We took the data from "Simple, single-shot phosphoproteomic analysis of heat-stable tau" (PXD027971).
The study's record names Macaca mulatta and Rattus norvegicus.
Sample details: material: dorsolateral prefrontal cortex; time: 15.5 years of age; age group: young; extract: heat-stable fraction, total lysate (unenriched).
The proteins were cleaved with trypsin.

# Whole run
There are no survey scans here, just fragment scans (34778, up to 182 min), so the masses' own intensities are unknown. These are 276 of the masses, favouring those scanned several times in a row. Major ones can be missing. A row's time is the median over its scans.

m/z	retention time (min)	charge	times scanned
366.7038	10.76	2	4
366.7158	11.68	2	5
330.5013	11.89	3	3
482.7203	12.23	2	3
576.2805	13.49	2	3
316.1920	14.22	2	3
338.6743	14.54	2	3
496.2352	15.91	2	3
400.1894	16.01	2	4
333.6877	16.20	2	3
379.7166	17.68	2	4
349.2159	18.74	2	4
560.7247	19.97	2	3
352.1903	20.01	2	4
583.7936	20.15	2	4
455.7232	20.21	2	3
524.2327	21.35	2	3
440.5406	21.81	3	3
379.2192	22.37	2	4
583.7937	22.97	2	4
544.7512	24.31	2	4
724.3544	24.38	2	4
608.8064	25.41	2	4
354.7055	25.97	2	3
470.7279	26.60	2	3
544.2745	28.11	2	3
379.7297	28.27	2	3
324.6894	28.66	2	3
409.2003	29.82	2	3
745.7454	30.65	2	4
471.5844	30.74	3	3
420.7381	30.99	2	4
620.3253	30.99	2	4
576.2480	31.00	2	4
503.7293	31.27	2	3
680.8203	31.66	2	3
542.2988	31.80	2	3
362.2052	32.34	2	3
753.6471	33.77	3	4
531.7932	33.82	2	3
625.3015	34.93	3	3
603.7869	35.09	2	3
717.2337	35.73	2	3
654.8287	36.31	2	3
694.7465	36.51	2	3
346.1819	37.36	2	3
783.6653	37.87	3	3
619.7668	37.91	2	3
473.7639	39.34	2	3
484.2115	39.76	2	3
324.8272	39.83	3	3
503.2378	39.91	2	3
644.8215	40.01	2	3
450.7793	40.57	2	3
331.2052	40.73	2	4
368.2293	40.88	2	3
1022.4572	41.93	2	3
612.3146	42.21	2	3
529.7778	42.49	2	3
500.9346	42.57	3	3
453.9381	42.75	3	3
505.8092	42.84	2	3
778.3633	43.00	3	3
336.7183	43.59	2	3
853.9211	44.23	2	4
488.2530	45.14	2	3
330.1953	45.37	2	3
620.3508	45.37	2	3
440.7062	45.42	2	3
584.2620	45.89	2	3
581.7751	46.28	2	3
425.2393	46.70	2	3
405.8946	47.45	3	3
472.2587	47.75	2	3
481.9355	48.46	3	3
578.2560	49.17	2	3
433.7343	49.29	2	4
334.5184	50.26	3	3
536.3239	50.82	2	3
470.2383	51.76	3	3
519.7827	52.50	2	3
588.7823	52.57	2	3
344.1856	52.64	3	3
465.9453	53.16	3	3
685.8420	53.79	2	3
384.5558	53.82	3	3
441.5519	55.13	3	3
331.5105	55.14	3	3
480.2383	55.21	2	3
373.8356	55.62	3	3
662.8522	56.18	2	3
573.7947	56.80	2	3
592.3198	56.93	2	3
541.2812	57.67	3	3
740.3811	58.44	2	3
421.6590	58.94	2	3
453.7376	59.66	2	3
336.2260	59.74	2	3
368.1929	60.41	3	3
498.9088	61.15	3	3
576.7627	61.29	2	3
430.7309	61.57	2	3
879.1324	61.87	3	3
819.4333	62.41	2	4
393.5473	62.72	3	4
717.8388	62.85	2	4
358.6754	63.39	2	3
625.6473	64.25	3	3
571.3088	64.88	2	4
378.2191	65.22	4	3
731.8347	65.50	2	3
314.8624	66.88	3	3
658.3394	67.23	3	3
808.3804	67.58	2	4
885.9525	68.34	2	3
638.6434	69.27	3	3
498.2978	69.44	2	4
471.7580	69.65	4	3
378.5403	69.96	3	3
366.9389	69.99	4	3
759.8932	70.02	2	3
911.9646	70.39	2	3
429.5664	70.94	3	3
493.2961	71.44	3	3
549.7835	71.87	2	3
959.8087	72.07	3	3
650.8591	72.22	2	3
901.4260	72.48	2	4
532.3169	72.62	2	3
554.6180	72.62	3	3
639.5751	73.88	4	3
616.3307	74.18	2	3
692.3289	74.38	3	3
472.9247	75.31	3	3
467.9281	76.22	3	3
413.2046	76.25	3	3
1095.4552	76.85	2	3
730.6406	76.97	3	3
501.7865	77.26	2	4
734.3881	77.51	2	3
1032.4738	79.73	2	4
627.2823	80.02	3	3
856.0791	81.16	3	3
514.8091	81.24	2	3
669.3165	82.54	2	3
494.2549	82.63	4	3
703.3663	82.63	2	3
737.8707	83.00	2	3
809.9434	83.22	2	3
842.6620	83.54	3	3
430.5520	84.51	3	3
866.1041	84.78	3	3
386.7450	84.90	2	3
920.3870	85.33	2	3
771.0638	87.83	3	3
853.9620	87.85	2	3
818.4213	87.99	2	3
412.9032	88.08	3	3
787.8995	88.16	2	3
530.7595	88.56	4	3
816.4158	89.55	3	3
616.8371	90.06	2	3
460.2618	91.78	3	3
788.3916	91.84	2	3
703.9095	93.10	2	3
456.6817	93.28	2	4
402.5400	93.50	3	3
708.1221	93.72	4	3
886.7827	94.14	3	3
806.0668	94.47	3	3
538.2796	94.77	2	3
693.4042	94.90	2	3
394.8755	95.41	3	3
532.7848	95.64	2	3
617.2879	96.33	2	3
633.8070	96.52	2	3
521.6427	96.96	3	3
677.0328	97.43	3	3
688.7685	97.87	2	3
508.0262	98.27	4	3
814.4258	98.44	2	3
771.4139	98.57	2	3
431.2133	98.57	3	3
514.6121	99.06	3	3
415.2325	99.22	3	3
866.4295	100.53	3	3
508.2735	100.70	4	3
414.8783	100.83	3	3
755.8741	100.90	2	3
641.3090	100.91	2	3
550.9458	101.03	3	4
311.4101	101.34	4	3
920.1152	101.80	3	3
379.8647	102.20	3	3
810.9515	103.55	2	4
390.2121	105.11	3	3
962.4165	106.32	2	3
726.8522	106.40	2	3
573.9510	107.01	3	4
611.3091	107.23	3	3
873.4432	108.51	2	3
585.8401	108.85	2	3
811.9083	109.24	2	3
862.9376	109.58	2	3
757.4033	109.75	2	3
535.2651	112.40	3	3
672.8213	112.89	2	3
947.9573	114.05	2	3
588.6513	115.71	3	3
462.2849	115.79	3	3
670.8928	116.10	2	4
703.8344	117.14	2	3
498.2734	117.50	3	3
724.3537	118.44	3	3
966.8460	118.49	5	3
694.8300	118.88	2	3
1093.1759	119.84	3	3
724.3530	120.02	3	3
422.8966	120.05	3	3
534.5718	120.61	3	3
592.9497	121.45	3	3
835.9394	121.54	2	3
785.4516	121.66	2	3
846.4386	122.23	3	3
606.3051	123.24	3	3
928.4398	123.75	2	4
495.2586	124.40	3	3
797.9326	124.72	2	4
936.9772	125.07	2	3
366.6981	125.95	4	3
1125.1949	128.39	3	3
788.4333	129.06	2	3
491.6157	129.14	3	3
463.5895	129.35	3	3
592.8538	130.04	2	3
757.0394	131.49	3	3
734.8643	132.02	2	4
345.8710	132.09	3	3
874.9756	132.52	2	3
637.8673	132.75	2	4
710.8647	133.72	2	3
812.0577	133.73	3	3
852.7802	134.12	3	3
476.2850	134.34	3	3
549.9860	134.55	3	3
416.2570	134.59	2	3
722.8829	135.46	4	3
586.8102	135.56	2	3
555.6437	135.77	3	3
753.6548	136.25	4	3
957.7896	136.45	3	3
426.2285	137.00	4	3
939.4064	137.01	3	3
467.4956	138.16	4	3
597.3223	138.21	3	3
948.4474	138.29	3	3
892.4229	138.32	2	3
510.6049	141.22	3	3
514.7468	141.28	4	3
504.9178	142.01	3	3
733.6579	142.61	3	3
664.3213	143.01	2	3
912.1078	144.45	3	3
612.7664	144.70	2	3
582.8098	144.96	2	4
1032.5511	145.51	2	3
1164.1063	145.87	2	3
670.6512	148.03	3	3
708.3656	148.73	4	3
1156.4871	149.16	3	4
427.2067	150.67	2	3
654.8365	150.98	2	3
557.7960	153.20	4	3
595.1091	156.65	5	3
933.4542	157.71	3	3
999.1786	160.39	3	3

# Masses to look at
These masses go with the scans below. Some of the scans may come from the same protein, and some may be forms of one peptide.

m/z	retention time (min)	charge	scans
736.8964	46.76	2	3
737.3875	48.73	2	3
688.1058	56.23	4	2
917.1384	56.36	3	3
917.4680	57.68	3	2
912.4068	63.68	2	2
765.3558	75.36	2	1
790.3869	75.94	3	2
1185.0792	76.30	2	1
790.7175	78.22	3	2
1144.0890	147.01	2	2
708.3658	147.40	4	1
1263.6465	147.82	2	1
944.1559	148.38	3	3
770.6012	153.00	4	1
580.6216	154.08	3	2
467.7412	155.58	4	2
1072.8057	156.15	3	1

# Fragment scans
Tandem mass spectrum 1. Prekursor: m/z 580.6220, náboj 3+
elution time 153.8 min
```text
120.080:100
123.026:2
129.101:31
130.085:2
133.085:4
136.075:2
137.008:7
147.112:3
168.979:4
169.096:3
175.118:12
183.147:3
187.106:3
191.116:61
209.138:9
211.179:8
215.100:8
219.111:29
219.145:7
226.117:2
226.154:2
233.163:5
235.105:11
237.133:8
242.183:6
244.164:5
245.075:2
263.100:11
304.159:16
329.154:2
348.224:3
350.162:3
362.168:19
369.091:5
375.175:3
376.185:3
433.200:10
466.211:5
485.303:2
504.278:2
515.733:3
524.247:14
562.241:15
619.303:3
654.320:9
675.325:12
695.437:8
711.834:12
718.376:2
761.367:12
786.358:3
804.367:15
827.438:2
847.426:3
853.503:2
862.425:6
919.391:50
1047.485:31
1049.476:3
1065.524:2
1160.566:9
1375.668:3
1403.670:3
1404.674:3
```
Sequence: AFVDFLKDEIEEER, 99%
Source protein: Complement component 1 Q subcomponent-binding protein, mitochondrial (C1QBP, H9FZ32)
Assignments:
120.080 → F immonium
191.116 → a2+
919.391 → y7+
1047.485 → y8+
219.111 → b2+
362.168 → internal FVD
304.159 → y2+
562.241 → y4+
804.367 → y6+
524.247 → y8++
711.834 → y11++
175.118 → y1+
761.367 → y12++
675.325 → y5+
263.100 → internal DF
235.105 → internal DF-CO
433.200 → b4+
1160.566 → y9+
654.320 → b11++
215.100 → internal VD
242.183 → internal LK
786.358 → y6-H2O+
376.185 → internal DFL
187.106 → internal VD-CO
515.733 → y8-NH3++
245.075 → internal DE
504.278 → internal DFLK
1065.524 → b9+

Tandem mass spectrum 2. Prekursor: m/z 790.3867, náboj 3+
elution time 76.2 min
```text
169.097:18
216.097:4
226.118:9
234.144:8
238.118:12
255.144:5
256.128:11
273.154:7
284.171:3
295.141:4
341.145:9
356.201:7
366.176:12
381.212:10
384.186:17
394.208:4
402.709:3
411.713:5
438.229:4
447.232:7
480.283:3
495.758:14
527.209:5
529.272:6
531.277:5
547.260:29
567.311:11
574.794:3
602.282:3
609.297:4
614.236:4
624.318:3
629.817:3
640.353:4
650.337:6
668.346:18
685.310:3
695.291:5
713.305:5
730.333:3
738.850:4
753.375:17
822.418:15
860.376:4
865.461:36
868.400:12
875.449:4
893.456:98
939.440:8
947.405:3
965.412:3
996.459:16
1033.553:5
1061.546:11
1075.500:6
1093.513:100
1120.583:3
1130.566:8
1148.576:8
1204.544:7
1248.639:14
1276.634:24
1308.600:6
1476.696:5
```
Sequence: AGARPGGTPGAPASQPGADGESVFSK, 99%
Source protein: Bassoon presynaptic cytomatrix protein (BSN, F7G7A7)
Assignments:
1093.513 → y11+
893.456 → b11+
865.461 → a11+
547.260 → y11++
1276.634 → b15+
668.346 → b8+
169.097 → internal AP
753.375 → y7+
384.186 → internal PASQ
996.459 → y10+
822.418 → b10+
495.758 → b12++
1248.639 → a15+
868.400 → y8+
238.118 → internal GTP-H2O
1061.546 → b13+
256.128 → internal GTP
381.212 → y3+
226.118 → internal QP
341.145 → internal PGAD
939.440 → y9+
234.144 → y2+
1148.576 → b14+
1130.566 → b14-H2O+
356.201 → b4+
447.232 → b11++
1204.544 → y12-NH3+
1075.500 → y11-H2O+
1308.600 → y13+
650.337 → b8-H2O+
527.209 → internal PGADGE
531.277 → b13++
411.713 → b10++
1033.553 → a13+
1476.696 → y15+
640.353 → a8+
216.097 → internal SQ
738.850 → y15++
438.229 → b11-H2O++
394.208 → internal PGAPA
875.449 → b11-H2O+
602.282 → y12-H2O++
402.709 → b10-H2O++
574.794 → b14++
480.283 → y4+
629.817 → b15-H2O++
1120.583 → a14+
730.333 → y15-NH3++

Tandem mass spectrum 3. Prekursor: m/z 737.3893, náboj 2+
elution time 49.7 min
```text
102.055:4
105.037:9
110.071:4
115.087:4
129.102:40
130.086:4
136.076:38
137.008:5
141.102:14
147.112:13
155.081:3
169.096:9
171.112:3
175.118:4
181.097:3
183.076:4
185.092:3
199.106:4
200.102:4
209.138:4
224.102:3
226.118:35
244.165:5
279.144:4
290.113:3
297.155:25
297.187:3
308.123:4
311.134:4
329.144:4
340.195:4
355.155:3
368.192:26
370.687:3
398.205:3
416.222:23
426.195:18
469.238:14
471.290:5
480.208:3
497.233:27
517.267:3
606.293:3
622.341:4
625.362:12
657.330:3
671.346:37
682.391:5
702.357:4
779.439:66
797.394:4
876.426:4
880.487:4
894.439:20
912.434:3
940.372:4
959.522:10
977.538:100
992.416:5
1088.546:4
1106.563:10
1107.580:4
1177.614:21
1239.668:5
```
Sequence: APQAQ(+0.98)PTPGPGPAGVK, 99%
Source protein: Bassoon presynaptic cytomatrix protein (BSN, F7G7A7)
Assignments:
977.538 → y11+
779.439 → y9+
129.102 → y1-H2O+
226.118 → internal PQ
497.233 → b5+
368.192 → b4+
297.155 → b3+
1177.614 → y13+
426.195 → internal PQAQ(+0.98)
469.238 → a5+
141.102 → a2+
147.112 → y1+
625.362 → y7+
959.522 → y11-H2O+
169.096 → b2+
471.290 → y5+
682.391 → y8+
340.195 → a4+
200.102 → internal QA
279.144 → b3-H2O+
130.086 → y1-NH3+
329.144 → internal QAQ(+0.98)
199.106 → internal PT
880.487 → y10+
480.208 → b5-NH3+
171.112 → internal PT-CO
181.097 → internal PT-H2O
155.081 → internal PG

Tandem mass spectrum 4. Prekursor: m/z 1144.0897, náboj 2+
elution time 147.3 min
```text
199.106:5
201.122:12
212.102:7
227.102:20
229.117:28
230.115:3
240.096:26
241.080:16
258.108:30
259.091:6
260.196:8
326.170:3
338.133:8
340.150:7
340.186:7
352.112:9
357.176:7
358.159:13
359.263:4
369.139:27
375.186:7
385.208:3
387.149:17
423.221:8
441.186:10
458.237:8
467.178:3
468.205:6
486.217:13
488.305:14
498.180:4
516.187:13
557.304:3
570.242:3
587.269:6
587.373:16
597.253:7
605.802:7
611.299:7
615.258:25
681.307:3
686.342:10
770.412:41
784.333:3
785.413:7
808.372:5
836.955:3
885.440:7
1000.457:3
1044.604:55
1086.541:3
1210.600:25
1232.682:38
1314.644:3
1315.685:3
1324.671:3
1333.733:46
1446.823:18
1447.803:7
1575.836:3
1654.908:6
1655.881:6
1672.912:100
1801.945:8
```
Sequence: VEEQEPELTSTPNFVVEVIK, 99%
Source protein: Complement component 1 Q subcomponent-binding protein, mitochondrial (C1QBP, H9FZ32)
Assignments:
1672.912 → y15+
1044.604 → y9+
1333.733 → y12+
1232.682 → y11+
258.108 → internal EQ
229.117 → b2+
369.139 → internal EEQ-H2O
240.096 → internal EQ-H2O
615.258 → b5+
227.102 → internal EP
1446.823 → y13+
387.149 → internal EEQ
587.373 → y5+
241.080 → internal EE-H2O
488.305 → y4+
486.217 → b4+
358.159 → b3+
201.122 → a2+
686.342 → internal PNFVVE
260.196 → y2+
458.237 → internal PNFV
1801.945 → y16+
340.186 → internal PEL
212.102 → internal PN
597.253 → b5-H2O+
340.150 → b3-H2O+
259.091 → internal EE
468.205 → b4-H2O+
1655.881 → y15-NH3+
1654.908 → y15-H2O+
199.106 → internal TP
359.263 → y3+
557.304 → internal PNFVV
836.955 → y15++

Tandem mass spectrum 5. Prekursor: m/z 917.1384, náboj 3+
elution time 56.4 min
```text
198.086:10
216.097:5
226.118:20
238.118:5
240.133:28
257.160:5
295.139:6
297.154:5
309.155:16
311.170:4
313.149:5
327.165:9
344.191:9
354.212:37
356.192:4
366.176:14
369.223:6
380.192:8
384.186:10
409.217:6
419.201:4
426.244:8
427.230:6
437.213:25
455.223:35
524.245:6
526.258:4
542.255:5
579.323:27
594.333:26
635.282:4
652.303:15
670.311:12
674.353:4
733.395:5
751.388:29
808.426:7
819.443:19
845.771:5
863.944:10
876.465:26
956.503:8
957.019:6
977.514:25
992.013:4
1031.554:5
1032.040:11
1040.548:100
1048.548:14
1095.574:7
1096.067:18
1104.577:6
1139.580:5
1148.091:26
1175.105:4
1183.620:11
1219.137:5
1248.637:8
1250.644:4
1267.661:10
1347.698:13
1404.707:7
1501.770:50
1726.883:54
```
Sequence: GSAPAASQPAGKPQPGPTTATGPQPAGPPR, 99%
Source protein: Bassoon presynaptic cytomatrix protein (BSN, F7G7A7)
Assignments:
1040.548 → y22++
1726.883 → y18+
1501.770 → y16+
354.212 → internal KPQ
455.223 → b6+
751.388 → y16++
240.133 → internal APA
579.323 → internal PAGKPQ
876.465 → y9+
594.333 → y6+
1148.091 → y24++
437.213 → b6-H2O+
977.514 → y10+
226.118 → internal QP
819.443 → y8+
1096.067 → y23-NH3++
652.303 → b8-H2O+
366.176 → b5-H2O+
1048.548 → y11+
1347.698 → y14+
670.311 → b8+
1183.620 → y25++
1032.040 → y22-NH3++
198.086 → b3-H2O+
1267.661 → y27++
384.186 → b5+
863.944 → y18++
327.165 → internal SAPA
956.503 → y20++
380.192 → internal PQPG
1248.637 → b14+
426.244 → y4+
1095.574 → y23-H2O++
1404.707 → y15+
427.230 → a6+
524.245 → b7-H2O+
295.139 → b4-H2O+
1104.577 → y23++
409.217 → y4-NH3+
369.223 → y3+
257.160 → internal AGK
1219.137 → y26++
216.097 → b3+
542.255 → b7+
1139.580 → y24-NH3++
297.154 → internal QPA
313.149 → b4+
311.170 → internal APAA
992.013 → y21++
1250.644 → y13+
1175.105 → y25-NH3++
674.353 → y14++
356.192 → a5+

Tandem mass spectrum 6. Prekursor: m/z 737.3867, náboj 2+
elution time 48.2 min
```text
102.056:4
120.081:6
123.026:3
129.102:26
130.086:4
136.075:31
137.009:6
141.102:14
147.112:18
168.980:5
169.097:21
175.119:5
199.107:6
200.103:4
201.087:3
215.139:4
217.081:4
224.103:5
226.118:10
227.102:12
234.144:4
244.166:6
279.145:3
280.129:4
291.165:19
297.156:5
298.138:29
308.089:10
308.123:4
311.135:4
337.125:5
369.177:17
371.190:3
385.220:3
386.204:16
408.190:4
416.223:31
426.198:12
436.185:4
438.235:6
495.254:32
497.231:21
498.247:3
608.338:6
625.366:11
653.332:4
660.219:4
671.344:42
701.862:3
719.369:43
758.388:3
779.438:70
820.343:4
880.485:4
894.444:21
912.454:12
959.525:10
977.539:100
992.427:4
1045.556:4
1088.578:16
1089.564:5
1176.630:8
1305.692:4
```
The same precursor as scan 3. A modification may sit on another residue here, which would move the fragments between the two sites. Recurring here: scan 3's b2+, b5+, y1+, y7+, y9+, y10+ and y11+.
Sequence: APQ(+0.98)AQPTPGPGPAGVK, 99%
Source protein: Bassoon presynaptic cytomatrix protein (BSN, F7G7A7)
Assignments:
977.539 → y11+
779.438 → y9+
298.138 → b3+
129.102 → y1-H2O+
497.231 → b5+
169.097 → b2+
147.112 → y1+
369.177 → b4+
1088.578 → y12-NH3+
141.102 → a2+
227.102 → internal PQ(+0.98)
426.198 → internal PQ(+0.98)AQ
625.366 → y7+
226.118 → internal QP
959.525 → y11-H2O+
1176.630 → y13+
608.338 → y7-NH3+
199.107 → internal PT
297.156 → internal AQP
200.103 → internal AQ
1305.692 → y14+
130.086 → y1-NH3+
880.485 → y10+
280.129 → b3-H2O+
653.332 → y14++
701.862 → y15++
201.087 → internal Q(+0.98)A

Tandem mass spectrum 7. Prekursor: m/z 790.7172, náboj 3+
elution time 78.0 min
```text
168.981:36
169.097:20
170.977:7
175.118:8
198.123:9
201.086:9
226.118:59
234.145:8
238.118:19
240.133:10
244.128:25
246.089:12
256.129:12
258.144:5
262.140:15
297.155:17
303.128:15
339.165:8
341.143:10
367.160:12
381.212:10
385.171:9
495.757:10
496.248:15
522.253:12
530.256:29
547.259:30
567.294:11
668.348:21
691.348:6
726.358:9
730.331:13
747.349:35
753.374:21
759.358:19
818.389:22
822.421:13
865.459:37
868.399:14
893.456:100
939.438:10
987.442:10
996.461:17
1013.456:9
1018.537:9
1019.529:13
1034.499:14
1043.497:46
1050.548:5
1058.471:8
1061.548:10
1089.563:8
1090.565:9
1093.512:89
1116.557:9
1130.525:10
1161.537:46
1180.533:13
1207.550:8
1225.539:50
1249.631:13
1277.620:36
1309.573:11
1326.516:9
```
Relative to scan 2, this peptide measures about 0.99 Da heavier. The peaks in common include that scan's y2+, y3+, y7+, y8+, y9+, y10+, y11+ and y11++. Moved by the same mass: scan 2's b15+ to 1277.620.
Sequence: AGARPGGTPGAPASQ(+0.98)PGADGESVFSK, 95%
Source protein: Bassoon presynaptic cytomatrix protein (BSN, F7G7A7)
Assignments:
893.456 → b11+
1093.512 → y11+
226.118 → internal PGA
865.459 → a11+
1277.620 → b15+
547.259 → y11++
668.348 → b8+
753.374 → y7+
238.118 → internal GTP-H2O
996.461 → y10+
297.155 → internal GAPA
868.399 → y8+
822.421 → b10+
1249.631 → a15+
730.331 → y15-H2O++
256.129 → internal GTP
567.294 → b7+
240.133 → internal APA
495.757 → b12++
939.438 → y9+
381.212 → y3+
1061.548 → b13+
341.143 → internal PGAD
385.171 → internal PASQ(+0.98)
234.145 → y2+

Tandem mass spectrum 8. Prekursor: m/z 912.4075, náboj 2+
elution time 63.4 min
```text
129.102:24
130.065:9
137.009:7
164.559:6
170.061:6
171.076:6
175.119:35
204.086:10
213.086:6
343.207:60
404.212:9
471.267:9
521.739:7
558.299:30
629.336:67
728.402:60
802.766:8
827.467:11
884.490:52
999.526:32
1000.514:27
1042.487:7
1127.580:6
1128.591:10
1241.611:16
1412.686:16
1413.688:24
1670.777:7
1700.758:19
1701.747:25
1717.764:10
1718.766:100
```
Sequence: no confident match

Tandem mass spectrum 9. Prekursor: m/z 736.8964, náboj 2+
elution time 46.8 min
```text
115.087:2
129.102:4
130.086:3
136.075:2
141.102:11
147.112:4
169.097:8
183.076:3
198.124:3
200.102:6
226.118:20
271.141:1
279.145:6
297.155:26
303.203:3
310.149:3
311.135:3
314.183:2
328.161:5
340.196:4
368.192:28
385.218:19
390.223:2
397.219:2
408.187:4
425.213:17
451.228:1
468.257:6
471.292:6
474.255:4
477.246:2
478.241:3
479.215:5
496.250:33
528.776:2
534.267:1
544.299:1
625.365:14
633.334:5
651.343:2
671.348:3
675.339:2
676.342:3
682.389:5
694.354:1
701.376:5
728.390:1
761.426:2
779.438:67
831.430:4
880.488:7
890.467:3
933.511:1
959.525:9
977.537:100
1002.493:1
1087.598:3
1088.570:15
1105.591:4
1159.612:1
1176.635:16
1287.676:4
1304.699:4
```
Compared with scan 6, this peptide measures about 0.98 Da lighter. Shared peaks include scan 6's b2+, y1+, y7+, y9+, y10+, y11+ and y13+. Shifted by that mass, divided by the ion's charge: scan 6's b3+ to 297.155, b4+ to 368.192, b5+ to 496.250, y14+ to 1304.699, y15++ to 701.376.
Sequence: APQAQPTPGPGPAGVK, 99%
Source protein: Bassoon presynaptic cytomatrix protein (BSN, F7G7A7)
Assignments:
977.537 → y11+
779.438 → y9+
496.250 → b5+
368.192 → b4+
297.155 → b3+
226.118 → internal PQ
425.213 → internal PQAQ
1176.635 → y13+
1088.570 → y12-NH3+
625.365 → y7+
141.102 → a2+
959.525 → y11-H2O+
169.097 → b2+
880.488 → y10+
279.145 → b3-H2O+
200.102 → internal QA
468.257 → a5+
471.292 → y5+
701.376 → y15++
682.389 → y8+
328.161 → internal QAQ
340.196 → a4+
147.112 → y1+
1105.591 → y12+
129.102 → y1-H2O+
1304.699 → y14+
1287.676 → y14-NH3+
478.241 → b5-H2O+
303.203 → y3+
198.124 → internal PQ-CO
130.086 → y1-NH3+
676.342 → b7-H2O+
477.246 → internal PGPGPA
390.223 → y9++
1002.493 → b11+
694.354 → b7+
544.299 → y12-H2O++
1159.612 → y13-NH3+

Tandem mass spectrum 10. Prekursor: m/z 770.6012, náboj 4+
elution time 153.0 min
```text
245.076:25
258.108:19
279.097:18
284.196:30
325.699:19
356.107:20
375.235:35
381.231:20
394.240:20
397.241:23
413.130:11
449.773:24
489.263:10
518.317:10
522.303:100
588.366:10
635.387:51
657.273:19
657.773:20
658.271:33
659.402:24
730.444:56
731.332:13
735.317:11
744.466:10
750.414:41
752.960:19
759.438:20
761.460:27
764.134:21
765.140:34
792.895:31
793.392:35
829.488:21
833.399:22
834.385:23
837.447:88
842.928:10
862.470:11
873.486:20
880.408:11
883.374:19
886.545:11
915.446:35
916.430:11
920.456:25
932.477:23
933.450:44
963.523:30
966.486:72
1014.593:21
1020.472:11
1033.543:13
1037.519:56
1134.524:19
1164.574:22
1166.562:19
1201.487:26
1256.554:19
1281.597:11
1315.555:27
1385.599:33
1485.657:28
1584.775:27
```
Sequence: ALVLDCHYPEDEVGQEDEAESDIFSIR, 99%
Source protein: Complement component 1 Q subcomponent-binding protein, mitochondrial (C1QBP, H9FZ32)
Assignments:
522.303 → y4+
837.447 → y7+
966.486 → y8+
1037.519 → y9+
635.387 → y5+
750.414 → y6+
915.446 → b8+
375.235 → y3+
1385.599 → b12+
284.196 → b3+
1256.554 → b11+
1166.562 → y10+
1281.597 → y11+

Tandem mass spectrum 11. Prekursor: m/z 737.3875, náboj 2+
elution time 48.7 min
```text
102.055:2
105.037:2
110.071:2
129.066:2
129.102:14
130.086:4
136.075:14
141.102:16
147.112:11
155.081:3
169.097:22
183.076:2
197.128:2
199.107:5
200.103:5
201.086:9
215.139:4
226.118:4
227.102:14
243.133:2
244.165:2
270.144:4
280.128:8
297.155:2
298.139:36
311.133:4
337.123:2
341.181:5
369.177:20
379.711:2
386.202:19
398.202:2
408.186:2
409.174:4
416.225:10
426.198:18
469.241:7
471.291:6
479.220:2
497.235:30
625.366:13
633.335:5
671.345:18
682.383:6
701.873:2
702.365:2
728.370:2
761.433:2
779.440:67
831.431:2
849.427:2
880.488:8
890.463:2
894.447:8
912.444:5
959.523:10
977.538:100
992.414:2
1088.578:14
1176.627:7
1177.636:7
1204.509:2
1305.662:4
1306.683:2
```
Same precursor as scan 6. Shared peaks include scan 6's b5+, y1+, y7+, y9+, y10+, y11+, y13+ and y15++.
Sequence: APQ(+0.98)AQPTPGPGPAGVK, 99%
Source protein: Bassoon presynaptic cytomatrix protein (BSN, F7G7A7)
Assignments:
977.538 → y11+
779.440 → y9+
298.139 → b3+
497.235 → b5+
169.097 → b2+
369.177 → b4+
426.198 → internal PQ(+0.98)AQ
141.102 → a2+
227.102 → internal PQ(+0.98)
129.102 → y1-H2O+
1088.578 → y12-NH3+
625.366 → y7+
147.112 → y1+
959.523 → y11-H2O+
201.086 → internal Q(+0.98)A
280.128 → b3-H2O+
880.488 → y10+
1177.636 → y13+ isotope
469.241 → a5+
1176.627 → y13+
471.291 → y5+
682.383 → y8+
200.103 → internal AQ
199.107 → internal PT
341.181 → a4+
270.144 → a3+
130.086 → y1-NH3+
226.118 → internal QP
155.081 → internal PG
701.873 → y15++
479.220 → b5-H2O+
129.066 → internal AG
297.155 → internal AQP
398.202 → internal AQPT

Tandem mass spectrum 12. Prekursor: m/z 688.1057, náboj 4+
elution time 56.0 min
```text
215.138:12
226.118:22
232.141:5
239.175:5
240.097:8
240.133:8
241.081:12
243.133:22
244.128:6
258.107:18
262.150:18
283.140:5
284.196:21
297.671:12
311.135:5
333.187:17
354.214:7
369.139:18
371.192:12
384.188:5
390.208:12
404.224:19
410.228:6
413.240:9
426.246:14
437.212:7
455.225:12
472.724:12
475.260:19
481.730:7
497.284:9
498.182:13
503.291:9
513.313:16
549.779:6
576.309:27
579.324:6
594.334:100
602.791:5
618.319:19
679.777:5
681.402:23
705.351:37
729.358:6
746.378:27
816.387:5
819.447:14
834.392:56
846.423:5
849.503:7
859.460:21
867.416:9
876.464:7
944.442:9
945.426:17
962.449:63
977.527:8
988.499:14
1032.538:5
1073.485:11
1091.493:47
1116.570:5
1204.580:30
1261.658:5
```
The same neutral mass as scan 5, in a different charge state and at about the same time. The peaks in common include that scan's b5+, b6+, y4+, y6+, y8+ and y9+.
Sequence: GSAPAASQPAGKPQPGPTTATGPQPAGPPR, 90%
Source protein: Bassoon presynaptic cytomatrix protein (BSN, F7G7A7)
Assignments:
594.334 → y6+
819.447 → y8+
426.246 → y4+
297.671 → y6++
455.225 → b6+
497.284 → y5+
876.464 → y9+
437.212 → b6-H2O+
410.228 → y8++
384.188 → b5+
Likely co-fragmented peptide: AVLEQEETAAASR (2+, m/z 687.85): y2+ 262.150, b3+ 284.196, y3+ 333.187, y4+ 404.224, b4+ 413.240, y5+ 475.260, y6+ 576.309, y7+ 705.351, y8+ 834.392, y9+ 962.449, y10+ 1091.493, y11+ 1204.580

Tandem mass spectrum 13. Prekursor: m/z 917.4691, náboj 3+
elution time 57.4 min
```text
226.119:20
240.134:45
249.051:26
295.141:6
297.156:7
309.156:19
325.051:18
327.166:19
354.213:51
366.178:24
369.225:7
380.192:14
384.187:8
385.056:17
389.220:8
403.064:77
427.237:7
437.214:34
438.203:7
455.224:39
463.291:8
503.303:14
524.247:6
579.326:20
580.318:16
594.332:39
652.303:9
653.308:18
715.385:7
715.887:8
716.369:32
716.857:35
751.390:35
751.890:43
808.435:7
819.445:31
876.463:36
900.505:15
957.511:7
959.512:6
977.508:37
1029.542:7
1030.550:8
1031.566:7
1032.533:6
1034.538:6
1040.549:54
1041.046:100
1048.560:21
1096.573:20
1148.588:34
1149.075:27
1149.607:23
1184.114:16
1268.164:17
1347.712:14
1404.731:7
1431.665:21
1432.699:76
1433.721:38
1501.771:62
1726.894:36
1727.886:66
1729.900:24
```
Relative to scan 12, the neutral mass is about 0.99 Da heavier. The peaks in common include that scan's b5+, b6+, y6+, y8+ and y9+.
Sequence: GSAPAASQPAGKPQ(+0.98)PGPTTATGPQPAGPPR, 70%; alternatively GSAPAASQ(+0.98)PAGKPQPGPTTATGPQPAGPPR, 15%
Source protein: Bassoon presynaptic cytomatrix protein (BSN, F7G7A7)
Assignments, assuming the first:
1041.046 → y22++
1727.886 → y18+
1501.771 → y16+
354.213 → internal PAGK
240.134 → internal APA
751.890 → y16++ isotope
594.332 → y6+
455.224 → b6+
977.508 → y10+
876.463 → y9+
751.390 → y16++
437.214 → b6-H2O+
1148.588 → y24++
819.445 → y8+
366.178 → b5-H2O+
1149.607 → y12+
1048.560 → y11+
1096.573 → y23-NH3++
226.119 → internal QP
327.166 → internal SAPA
1268.164 → y27++
1184.114 → y25++
380.192 → internal GPQP
1347.712 → y14+
652.303 → b8-H2O+
1030.550 → y11-H2O+
384.187 → b5+
297.156 → internal QPA
369.225 → y3+
1404.731 → y15+
1032.533 → y22-NH3++
524.247 → b7-H2O+
959.512 → y10-H2O+
295.141 → b4-H2O+

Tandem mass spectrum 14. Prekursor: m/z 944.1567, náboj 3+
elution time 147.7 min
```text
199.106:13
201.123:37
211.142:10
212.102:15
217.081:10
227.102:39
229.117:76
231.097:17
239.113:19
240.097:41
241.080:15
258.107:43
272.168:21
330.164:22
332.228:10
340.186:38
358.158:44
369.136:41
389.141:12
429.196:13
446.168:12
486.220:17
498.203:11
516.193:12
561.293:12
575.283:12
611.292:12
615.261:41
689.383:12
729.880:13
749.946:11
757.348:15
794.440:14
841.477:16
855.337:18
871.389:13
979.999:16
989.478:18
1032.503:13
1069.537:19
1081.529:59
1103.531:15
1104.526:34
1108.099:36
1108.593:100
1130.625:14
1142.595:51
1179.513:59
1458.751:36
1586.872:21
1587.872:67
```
Sequence: VEEQEPELTSTPNFVVEVIKNDGKK with an M+1 precursor, 50%; alternatively VEEQEPELTSTPN(+0.98)FVVEVIKNDGKK, 30%; alternatively VEEQEPELTSTPNFVVEVIKN(+0.98)DGKK, 10%
Source protein: Complement component 1 Q subcomponent-binding protein, mitochondrial (C1QBP, H9FZ32)
Assignments, assuming the first:
1108.593 → y20++ isotope
229.117 → b2+
1587.872 → y14+ isotope
358.158 → b3+
615.261 → b5+
340.186 → internal PEL
201.123 → a2+
1108.099 → y20++
330.164 → a3+
1586.872 → y14+
486.220 → b4+
516.193 → internal EEQE
561.293 → y5+
689.383 → y6+
332.228 → y3+

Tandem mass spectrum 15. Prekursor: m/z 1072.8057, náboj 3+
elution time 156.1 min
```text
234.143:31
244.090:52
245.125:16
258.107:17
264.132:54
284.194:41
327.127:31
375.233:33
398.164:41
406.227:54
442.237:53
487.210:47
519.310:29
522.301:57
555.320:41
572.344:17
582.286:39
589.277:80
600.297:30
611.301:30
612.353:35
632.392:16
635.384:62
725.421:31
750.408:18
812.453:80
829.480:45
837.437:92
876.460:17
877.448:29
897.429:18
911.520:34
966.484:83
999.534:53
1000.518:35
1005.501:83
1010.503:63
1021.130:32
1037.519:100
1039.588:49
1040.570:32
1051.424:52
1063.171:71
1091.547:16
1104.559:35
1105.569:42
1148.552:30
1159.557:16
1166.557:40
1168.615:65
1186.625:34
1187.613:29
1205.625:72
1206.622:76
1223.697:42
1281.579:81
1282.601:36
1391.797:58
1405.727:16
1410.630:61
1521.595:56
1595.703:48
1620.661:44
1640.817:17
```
Relative to scan 10, this peptide measures about 137.02 Da heavier. Recurring here: scan 10's y4+, y5+, y6+, y7+, y8+, y9+, y10+ and y11+.
Sequence: ALVLDC(+57.02)HY(+79.97)PEDEVGQEDEAESDIFSIR, 90%
Source protein: Complement component 1 Q subcomponent-binding protein, mitochondrial (C1QBP, H9FZ32)
Assignments:
1037.519 → y9+
837.437 → y7+
966.484 → y8+
1281.579 → y11+
635.384 → y5+
1410.630 → y12+
522.301 → y4+
1595.703 → y14+
284.194 → b3+
1166.557 → y10+
375.233 → y3+
1148.552 → y10-H2O+
750.408 → y6+

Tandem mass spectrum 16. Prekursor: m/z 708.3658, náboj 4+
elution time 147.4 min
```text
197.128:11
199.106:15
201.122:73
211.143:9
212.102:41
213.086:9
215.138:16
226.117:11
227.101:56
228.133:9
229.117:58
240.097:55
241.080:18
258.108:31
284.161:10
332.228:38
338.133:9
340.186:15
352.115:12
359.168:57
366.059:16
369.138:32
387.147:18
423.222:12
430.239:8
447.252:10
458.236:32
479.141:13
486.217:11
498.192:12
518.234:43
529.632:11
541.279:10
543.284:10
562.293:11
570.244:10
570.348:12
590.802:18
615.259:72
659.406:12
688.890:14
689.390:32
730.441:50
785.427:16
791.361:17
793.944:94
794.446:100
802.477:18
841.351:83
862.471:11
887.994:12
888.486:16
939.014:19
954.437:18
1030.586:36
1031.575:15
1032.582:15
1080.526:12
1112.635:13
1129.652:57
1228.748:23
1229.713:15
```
Sequence: VEEQEPELTSTPN(+0.98)FVVEVIKNDGKK, 40%; alternatively VEEQEPELTSTPNFVVEVIKNDGKK with an M+1 precursor, 5%
Source protein: Complement component 1 Q subcomponent-binding protein, mitochondrial (C1QBP, H9FZ32), if the peptide is right
Assignments, assuming the first:
794.446 → y14++
841.351 → b7+
201.122 → a2+
615.259 → b5+
229.117 → b2+
1129.652 → y10+
227.101 → internal EP
240.097 → internal EQ-H2O
332.228 → y3+
1030.586 → y9+
369.138 → internal EEQ-H2O
689.390 → y6+
258.108 → internal EQ
939.014 → y17++
954.437 → b8+
802.477 → y7+
387.147 → internal EEQ
888.486 → y16++
785.427 → y14-H2O++
215.138 → internal LT
199.106 → internal TP
340.186 → internal PEL
1112.635 → y10-NH3+
197.128 → internal LT-H2O
486.217 → b4+
543.284 → y5-H2O+
447.252 → y4+
213.086 → internal PN(+0.98)

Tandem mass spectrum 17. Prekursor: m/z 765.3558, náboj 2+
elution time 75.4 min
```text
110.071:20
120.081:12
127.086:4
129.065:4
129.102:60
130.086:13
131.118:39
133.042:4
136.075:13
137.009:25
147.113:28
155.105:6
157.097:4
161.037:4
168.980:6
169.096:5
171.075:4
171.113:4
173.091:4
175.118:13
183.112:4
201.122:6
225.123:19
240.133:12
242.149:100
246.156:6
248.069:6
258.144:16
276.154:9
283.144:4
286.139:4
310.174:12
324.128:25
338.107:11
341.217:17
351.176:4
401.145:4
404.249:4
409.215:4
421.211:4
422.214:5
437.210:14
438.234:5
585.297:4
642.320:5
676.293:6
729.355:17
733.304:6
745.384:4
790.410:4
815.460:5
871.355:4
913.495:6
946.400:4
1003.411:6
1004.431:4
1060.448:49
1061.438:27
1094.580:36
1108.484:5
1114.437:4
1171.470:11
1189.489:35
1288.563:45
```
Sequence: LQVEGGGC(+57.02)SGFQYK, 99%
Source protein: Iron-sulfur cluster assembly 2 homolog, mitochondrial (ISCA2, H9EW17)
Assignments:
242.149 → b2+
129.102 → y1-H2O+
1060.448 → y10+
1288.563 → y12+
1189.489 → y11+
147.113 → y1+
225.123 → b2-NH3+
341.217 → b3+
729.355 → y6+
136.075 → Y immonium
130.086 → y1-NH3+
310.174 → y2+
120.081 → F immonium
1171.470 → y11-H2O+
248.069 → internal C(+57.02)S
642.320 → y5+
438.234 → y3+
946.400 → y8+
286.139 → internal VEG
133.042 → C(cam) immonium
421.211 → y3-NH3+
871.355 → b9-NH3+
585.297 → y4+

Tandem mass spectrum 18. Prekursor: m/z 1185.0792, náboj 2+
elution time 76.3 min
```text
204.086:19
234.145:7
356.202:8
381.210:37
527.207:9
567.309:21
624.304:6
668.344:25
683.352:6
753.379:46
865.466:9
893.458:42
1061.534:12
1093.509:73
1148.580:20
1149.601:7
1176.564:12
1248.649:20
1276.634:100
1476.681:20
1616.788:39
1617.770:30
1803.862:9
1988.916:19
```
The same neutral mass as scan 2, at another charge and at about the same time. The peaks in common include that scan's b13+, b14+, b15+, y2+, y3+, y7+, y11+ and y15+.
Sequence: AGARPGGTPGAPASQPGADGESVFSK, 90%
Source protein: Bassoon presynaptic cytomatrix protein (BSN, F7G7A7)
Assignments:
1276.634 → b15+
1093.509 → y11+
753.379 → y7+
893.458 → b11+
1616.788 → b19+
381.210 → y3+
668.344 → b8+
567.309 → b7+
1476.681 → y15+
1148.580 → b14+
1988.916 → b23+
1061.534 → b13+
1176.564 → p-NH3++
865.466 → a11+
527.207 → internal PGADGE
356.202 → b4+
234.145 → y2+

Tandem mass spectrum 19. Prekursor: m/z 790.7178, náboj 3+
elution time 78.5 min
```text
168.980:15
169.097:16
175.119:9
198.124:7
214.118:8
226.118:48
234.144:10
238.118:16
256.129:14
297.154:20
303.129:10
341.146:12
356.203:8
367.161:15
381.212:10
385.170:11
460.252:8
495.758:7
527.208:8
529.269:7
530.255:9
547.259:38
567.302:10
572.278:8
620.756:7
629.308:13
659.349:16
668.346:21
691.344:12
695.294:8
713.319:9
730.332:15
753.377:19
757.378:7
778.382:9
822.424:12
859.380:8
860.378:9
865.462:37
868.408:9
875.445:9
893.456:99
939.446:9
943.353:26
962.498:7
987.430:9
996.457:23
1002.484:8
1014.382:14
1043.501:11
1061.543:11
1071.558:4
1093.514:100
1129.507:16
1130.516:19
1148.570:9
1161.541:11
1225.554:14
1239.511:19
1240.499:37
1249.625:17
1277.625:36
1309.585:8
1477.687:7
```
The same precursor as scan 7. Recurring here: scan 7's y2+, y3+, y7+, y8+, y9+, y10+, y11+ and y11++.
Sequence: AGARPGGTPGAPASQ(+0.98)PGADGESVFSK, 98%
Source protein: Bassoon presynaptic cytomatrix protein (BSN, F7G7A7)
Assignments:
1093.514 → y11+
893.456 → b11+
226.118 → internal PGA
547.259 → y11++
865.462 → a11+
1277.625 → b15+
996.457 → y10+
668.346 → b8+
297.154 → internal GAPA
753.377 → y7+
1249.625 → a15+
169.097 → internal AP
238.118 → internal GTP-H2O
730.332 → y15-H2O++
256.129 → internal GTP
341.146 → internal PGAD
822.424 → b10+
385.170 → internal PASQ(+0.98)
1061.543 → b13+
567.302 → b7+
381.212 → y3+
234.144 → y2+
868.408 → y8+
1148.570 → b14+
875.445 → b11-H2O+
939.446 → y9+
1309.585 → y13+
356.203 → b4+
527.208 → internal PGADGE
1477.687 → y15+
495.758 → b12++

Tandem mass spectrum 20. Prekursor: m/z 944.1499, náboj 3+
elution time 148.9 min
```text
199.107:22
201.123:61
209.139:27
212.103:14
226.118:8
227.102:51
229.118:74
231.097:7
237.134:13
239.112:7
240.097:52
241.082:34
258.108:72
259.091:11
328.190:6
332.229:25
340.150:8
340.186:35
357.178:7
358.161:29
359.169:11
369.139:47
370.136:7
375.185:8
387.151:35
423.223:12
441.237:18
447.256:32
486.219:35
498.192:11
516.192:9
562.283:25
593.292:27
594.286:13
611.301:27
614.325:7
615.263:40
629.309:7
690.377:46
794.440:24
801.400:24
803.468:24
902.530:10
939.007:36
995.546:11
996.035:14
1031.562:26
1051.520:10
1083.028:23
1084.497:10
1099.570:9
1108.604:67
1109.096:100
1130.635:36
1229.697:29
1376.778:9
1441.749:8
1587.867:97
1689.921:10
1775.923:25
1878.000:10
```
Against scan 4, this peptide measures about 543.26 Da heavier. Recurring here: that scan's b2+, b3+, b4+ and b5+. Shifted by that mass: that scan's y2+ to 803.468 (y7+ here), y3+ to 902.530 (y8+ here), y5+ to 1130.635 (y10+ here), y9+ to 1587.867 (y14+ here).
Sequence: VEEQEPELTSTPNFVVEVIKN(+0.98)DGKK, 99%
Source protein: Complement component 1 Q subcomponent-binding protein, mitochondrial (C1QBP, H9FZ32)
Assignments:
1587.867 → y14+
229.118 → b2+
258.108 → internal EQ
201.123 → a2+
240.097 → internal EQ-H2O
227.102 → internal EP
369.139 → internal EEQ-H2O
690.377 → y6+
615.263 → b5+
1130.635 → y10+
939.007 → y17++
387.151 → internal EEQ
486.219 → b4+
340.186 → internal PEL
241.082 → internal EE-H2O
447.256 → y4+
358.161 → b3+
332.229 → y3+
562.283 → y5+
794.440 → y14++
803.468 → y7+
199.107 → internal TP
441.237 → internal PELT
212.103 → internal PN
995.546 → y18++
359.169 → internal PNF
259.091 → internal EE
902.530 → y8+
1376.778 → y12+
516.192 → internal EEQE
340.150 → b3-H2O+
629.309 → internal PELTST
231.097 → internal EE-CO

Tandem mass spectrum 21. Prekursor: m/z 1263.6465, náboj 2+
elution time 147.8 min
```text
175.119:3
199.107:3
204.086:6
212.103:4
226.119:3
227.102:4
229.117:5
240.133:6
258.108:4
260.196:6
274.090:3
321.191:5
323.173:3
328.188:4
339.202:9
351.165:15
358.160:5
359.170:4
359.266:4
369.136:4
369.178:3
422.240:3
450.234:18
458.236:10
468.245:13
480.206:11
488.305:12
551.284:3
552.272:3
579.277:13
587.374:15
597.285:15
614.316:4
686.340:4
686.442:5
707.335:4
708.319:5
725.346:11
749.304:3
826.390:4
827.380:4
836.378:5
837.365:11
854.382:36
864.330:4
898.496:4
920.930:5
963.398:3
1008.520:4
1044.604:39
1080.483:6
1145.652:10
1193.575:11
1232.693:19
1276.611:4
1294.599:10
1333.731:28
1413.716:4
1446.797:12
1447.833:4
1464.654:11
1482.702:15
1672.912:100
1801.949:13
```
Compared with scan 4, this peptide measures about 239.11 Da heavier. The peaks in common include that scan's y4+, y5+, y9+, y11+, y12+, y13+, y15+ and y16+. Moved by the same mass: scan 4's b3+ to 597.285 (b5+ here), b4+ to 725.346 (b6+ here), b5+ to 854.382 (b7+ here).
Sequence: (-17.03)-QKVEEQEPELTSTPNFVVEVIK, 99%
Source protein: Complement component 1 Q subcomponent-binding protein, mitochondrial (C1QBP, H9FZ32)
Assignments:
1672.912 → y15+
1044.604 → y9+
854.382 → b7+
1333.731 → y12+
1232.693 → y11+
450.234 → b4-H2O+
587.374 → y5+
1482.702 → b13+
597.285 → b5+
468.245 → b4+
579.277 → b5-H2O+
1801.949 → y16+
488.305 → y4+
1446.797 → y13+
837.365 → b7-NH3+
1193.575 → b10+
725.346 → b6+
1294.599 → b11+
458.236 → internal PNFV
1145.652 → y10+
339.202 → b3+
260.196 → y2+
240.133 → b2+
1080.483 → b9+
836.378 → b7-H2O+
229.117 → internal VE
358.160 → internal VEE
708.319 → b6-NH3+
920.930 → b16++
686.442 → y6+
321.191 → b3-H2O+
707.335 → b6-H2O+
359.170 → internal PNF
1276.611 → b11-H2O+
826.390 → a7+
359.266 → y3+
258.108 → internal EQ
212.103 → internal PN
227.102 → internal EP
328.188 → internal VVE
199.107 → internal TP

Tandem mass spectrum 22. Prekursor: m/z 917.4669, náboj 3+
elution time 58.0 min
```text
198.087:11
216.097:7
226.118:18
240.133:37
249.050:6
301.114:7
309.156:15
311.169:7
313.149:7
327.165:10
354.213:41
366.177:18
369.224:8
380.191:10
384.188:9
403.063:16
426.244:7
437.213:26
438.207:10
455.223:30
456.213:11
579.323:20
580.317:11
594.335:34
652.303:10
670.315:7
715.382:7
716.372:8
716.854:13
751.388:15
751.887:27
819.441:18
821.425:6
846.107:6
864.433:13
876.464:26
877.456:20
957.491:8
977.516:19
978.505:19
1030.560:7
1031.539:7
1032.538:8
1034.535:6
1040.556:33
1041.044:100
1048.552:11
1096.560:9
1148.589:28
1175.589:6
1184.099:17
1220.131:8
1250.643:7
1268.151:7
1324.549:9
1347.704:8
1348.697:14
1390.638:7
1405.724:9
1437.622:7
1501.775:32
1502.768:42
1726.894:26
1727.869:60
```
Compared with scan 12, this peptide measures about 0.99 Da heavier. Shared peaks include scan 12's b5+, b6+, y4+, y6+, y8+ and y9+.
Sequence: GSAPAASQPAGKPQ(+0.98)PGPTTATGPQPAGPPR, 95%
Source protein: Bassoon presynaptic cytomatrix protein (BSN, F7G7A7)
Assignments:
1041.044 → y22++
1727.869 → y18+
1502.768 → y16+ isotope
354.213 → internal PAGK
240.133 → internal APA
594.335 → y6+
1501.775 → y16+
455.223 → b6+
1148.589 → y24++
437.213 → b6-H2O+
876.464 → y9+
977.516 → y10+
226.118 → internal QP
819.441 → y8+
366.177 → b5-H2O+
1184.099 → y25++
751.388 → y16++
864.433 → y18++
1048.552 → y11+
198.087 → b3-H2O+
380.191 → internal GPQP
327.165 → internal SAPA
652.303 → b8-H2O+
384.188 → b5+
1096.560 → y23-NH3++
369.224 → y3+
1032.538 → y22-NH3++
1347.704 → y14+
426.244 → y4+
1250.643 → y13+
670.315 → b8+
1268.151 → y27++
311.169 → internal APAA
1031.539 → y11-NH3+
313.149 → b4+
216.097 → b3+
1175.589 → y25-NH3++

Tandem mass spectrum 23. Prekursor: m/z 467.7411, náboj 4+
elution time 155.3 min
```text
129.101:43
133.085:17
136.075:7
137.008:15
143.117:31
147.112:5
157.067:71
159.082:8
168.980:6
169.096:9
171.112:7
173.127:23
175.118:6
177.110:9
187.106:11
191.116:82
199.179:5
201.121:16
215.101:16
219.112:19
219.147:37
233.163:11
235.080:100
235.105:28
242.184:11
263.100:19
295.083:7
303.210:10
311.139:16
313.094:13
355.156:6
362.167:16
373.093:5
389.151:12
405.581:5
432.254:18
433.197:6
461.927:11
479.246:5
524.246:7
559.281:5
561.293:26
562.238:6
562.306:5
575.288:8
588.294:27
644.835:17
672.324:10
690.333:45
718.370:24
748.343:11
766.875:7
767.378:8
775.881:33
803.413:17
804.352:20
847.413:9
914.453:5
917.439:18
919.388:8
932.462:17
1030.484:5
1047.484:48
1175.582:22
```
Compared with scan 1, the neutral mass is about 128.09 Da heavier. Recurring here: that scan's b2+. Moved by the same mass: that scan's y1+ to 303.210 (y2+ here), y2+ to 432.254 (y3+ here), y4+ to 690.333 (y5+ here), y5+ to 803.413 (y6+ here), y6+ to 932.462 (y7+ here).
Sequence: AFVDFLKDEIEEERK, 99%
Source protein: Complement component 1 Q subcomponent-binding protein, mitochondrial (C1QBP, H9FZ32)
Assignments:
191.116 → a2+
1047.484 → y8+
690.333 → y5+
129.101 → y1-H2O+
775.881 → y12++
588.294 → y9++
561.293 → y4+
718.370 → y11++
1175.582 → y9+
219.112 → b2+
432.254 → y3+
932.462 → y7+
644.835 → y10++
803.413 → y6+
362.167 → internal FVD
672.324 → y5-H2O+
303.210 → y2+
767.378 → y12-NH3++
524.246 → y8++
766.875 → y12-H2O++
479.246 → y11+++
147.112 → y1+
914.453 → y7-H2O+

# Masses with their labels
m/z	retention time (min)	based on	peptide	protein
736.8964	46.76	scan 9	APQAQPTPGPGPAGVK	BSN
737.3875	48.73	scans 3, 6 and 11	APQAQ(+0.98)PTPGPGPAGVK	BSN
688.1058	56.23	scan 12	GSAPAASQPAGKPQPGPTTATGPQPAGPPR	BSN
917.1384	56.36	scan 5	GSAPAASQPAGKPQPGPTTATGPQPAGPPR	BSN
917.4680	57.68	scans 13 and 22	GSAPAASQPAGKPQ(+0.98)PGPTTATGPQPAGPPR	BSN
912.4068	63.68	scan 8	unassigned	-
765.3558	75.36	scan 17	LQVEGGGC(+57.02)SGFQYK	ISCA2
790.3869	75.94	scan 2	AGARPGGTPGAPASQPGADGESVFSK	BSN
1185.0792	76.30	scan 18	AGARPGGTPGAPASQPGADGESVFSK	BSN
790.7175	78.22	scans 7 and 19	AGARPGGTPGAPASQ(+0.98)PGADGESVFSK	BSN
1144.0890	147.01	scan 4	VEEQEPELTSTPNFVVEVIK	C1QBP
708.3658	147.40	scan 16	VEEQEPELTSTPN(+0.98)FVVEVIKNDGKK (only a guess)	C1QBP, if the peptide is right
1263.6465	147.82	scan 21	(-17.03)-QKVEEQEPELTSTPNFVVEVIK	C1QBP
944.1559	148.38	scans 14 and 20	VEEQEPELTSTPNFVVEVIKN(+0.98)DGKK	C1QBP
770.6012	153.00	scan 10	ALVLDCHYPEDEVGQEDEAESDIFSIR	C1QBP
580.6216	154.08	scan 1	AFVDFLKDEIEEER	C1QBP
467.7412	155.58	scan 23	AFVDFLKDEIEEERK	C1QBP
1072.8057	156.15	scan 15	ALVLDC(+57.02)HY(+79.97)PEDEVGQEDEAESDIFSIR	C1QBP

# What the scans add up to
- Scans 1, 4, 10, 14, 15, 20, 21 and 23: 6 peptides of Complement component 1 Q subcomponent-binding protein, mitochondrial (C1QBP, H9FZ32). These scans cover residues 81-95 and 153-206 of its 281 residues. Scan 16 may belong here too.
- Scans 2, 3, 5, 6, 7, 9, 11, 12, 13, 18, 19 and 22: 3 peptides of Bassoon presynaptic cytomatrix protein (BSN, F7G7A7). These scans cover residues 3605-3634 and 3653-3694 of its 3722 residues.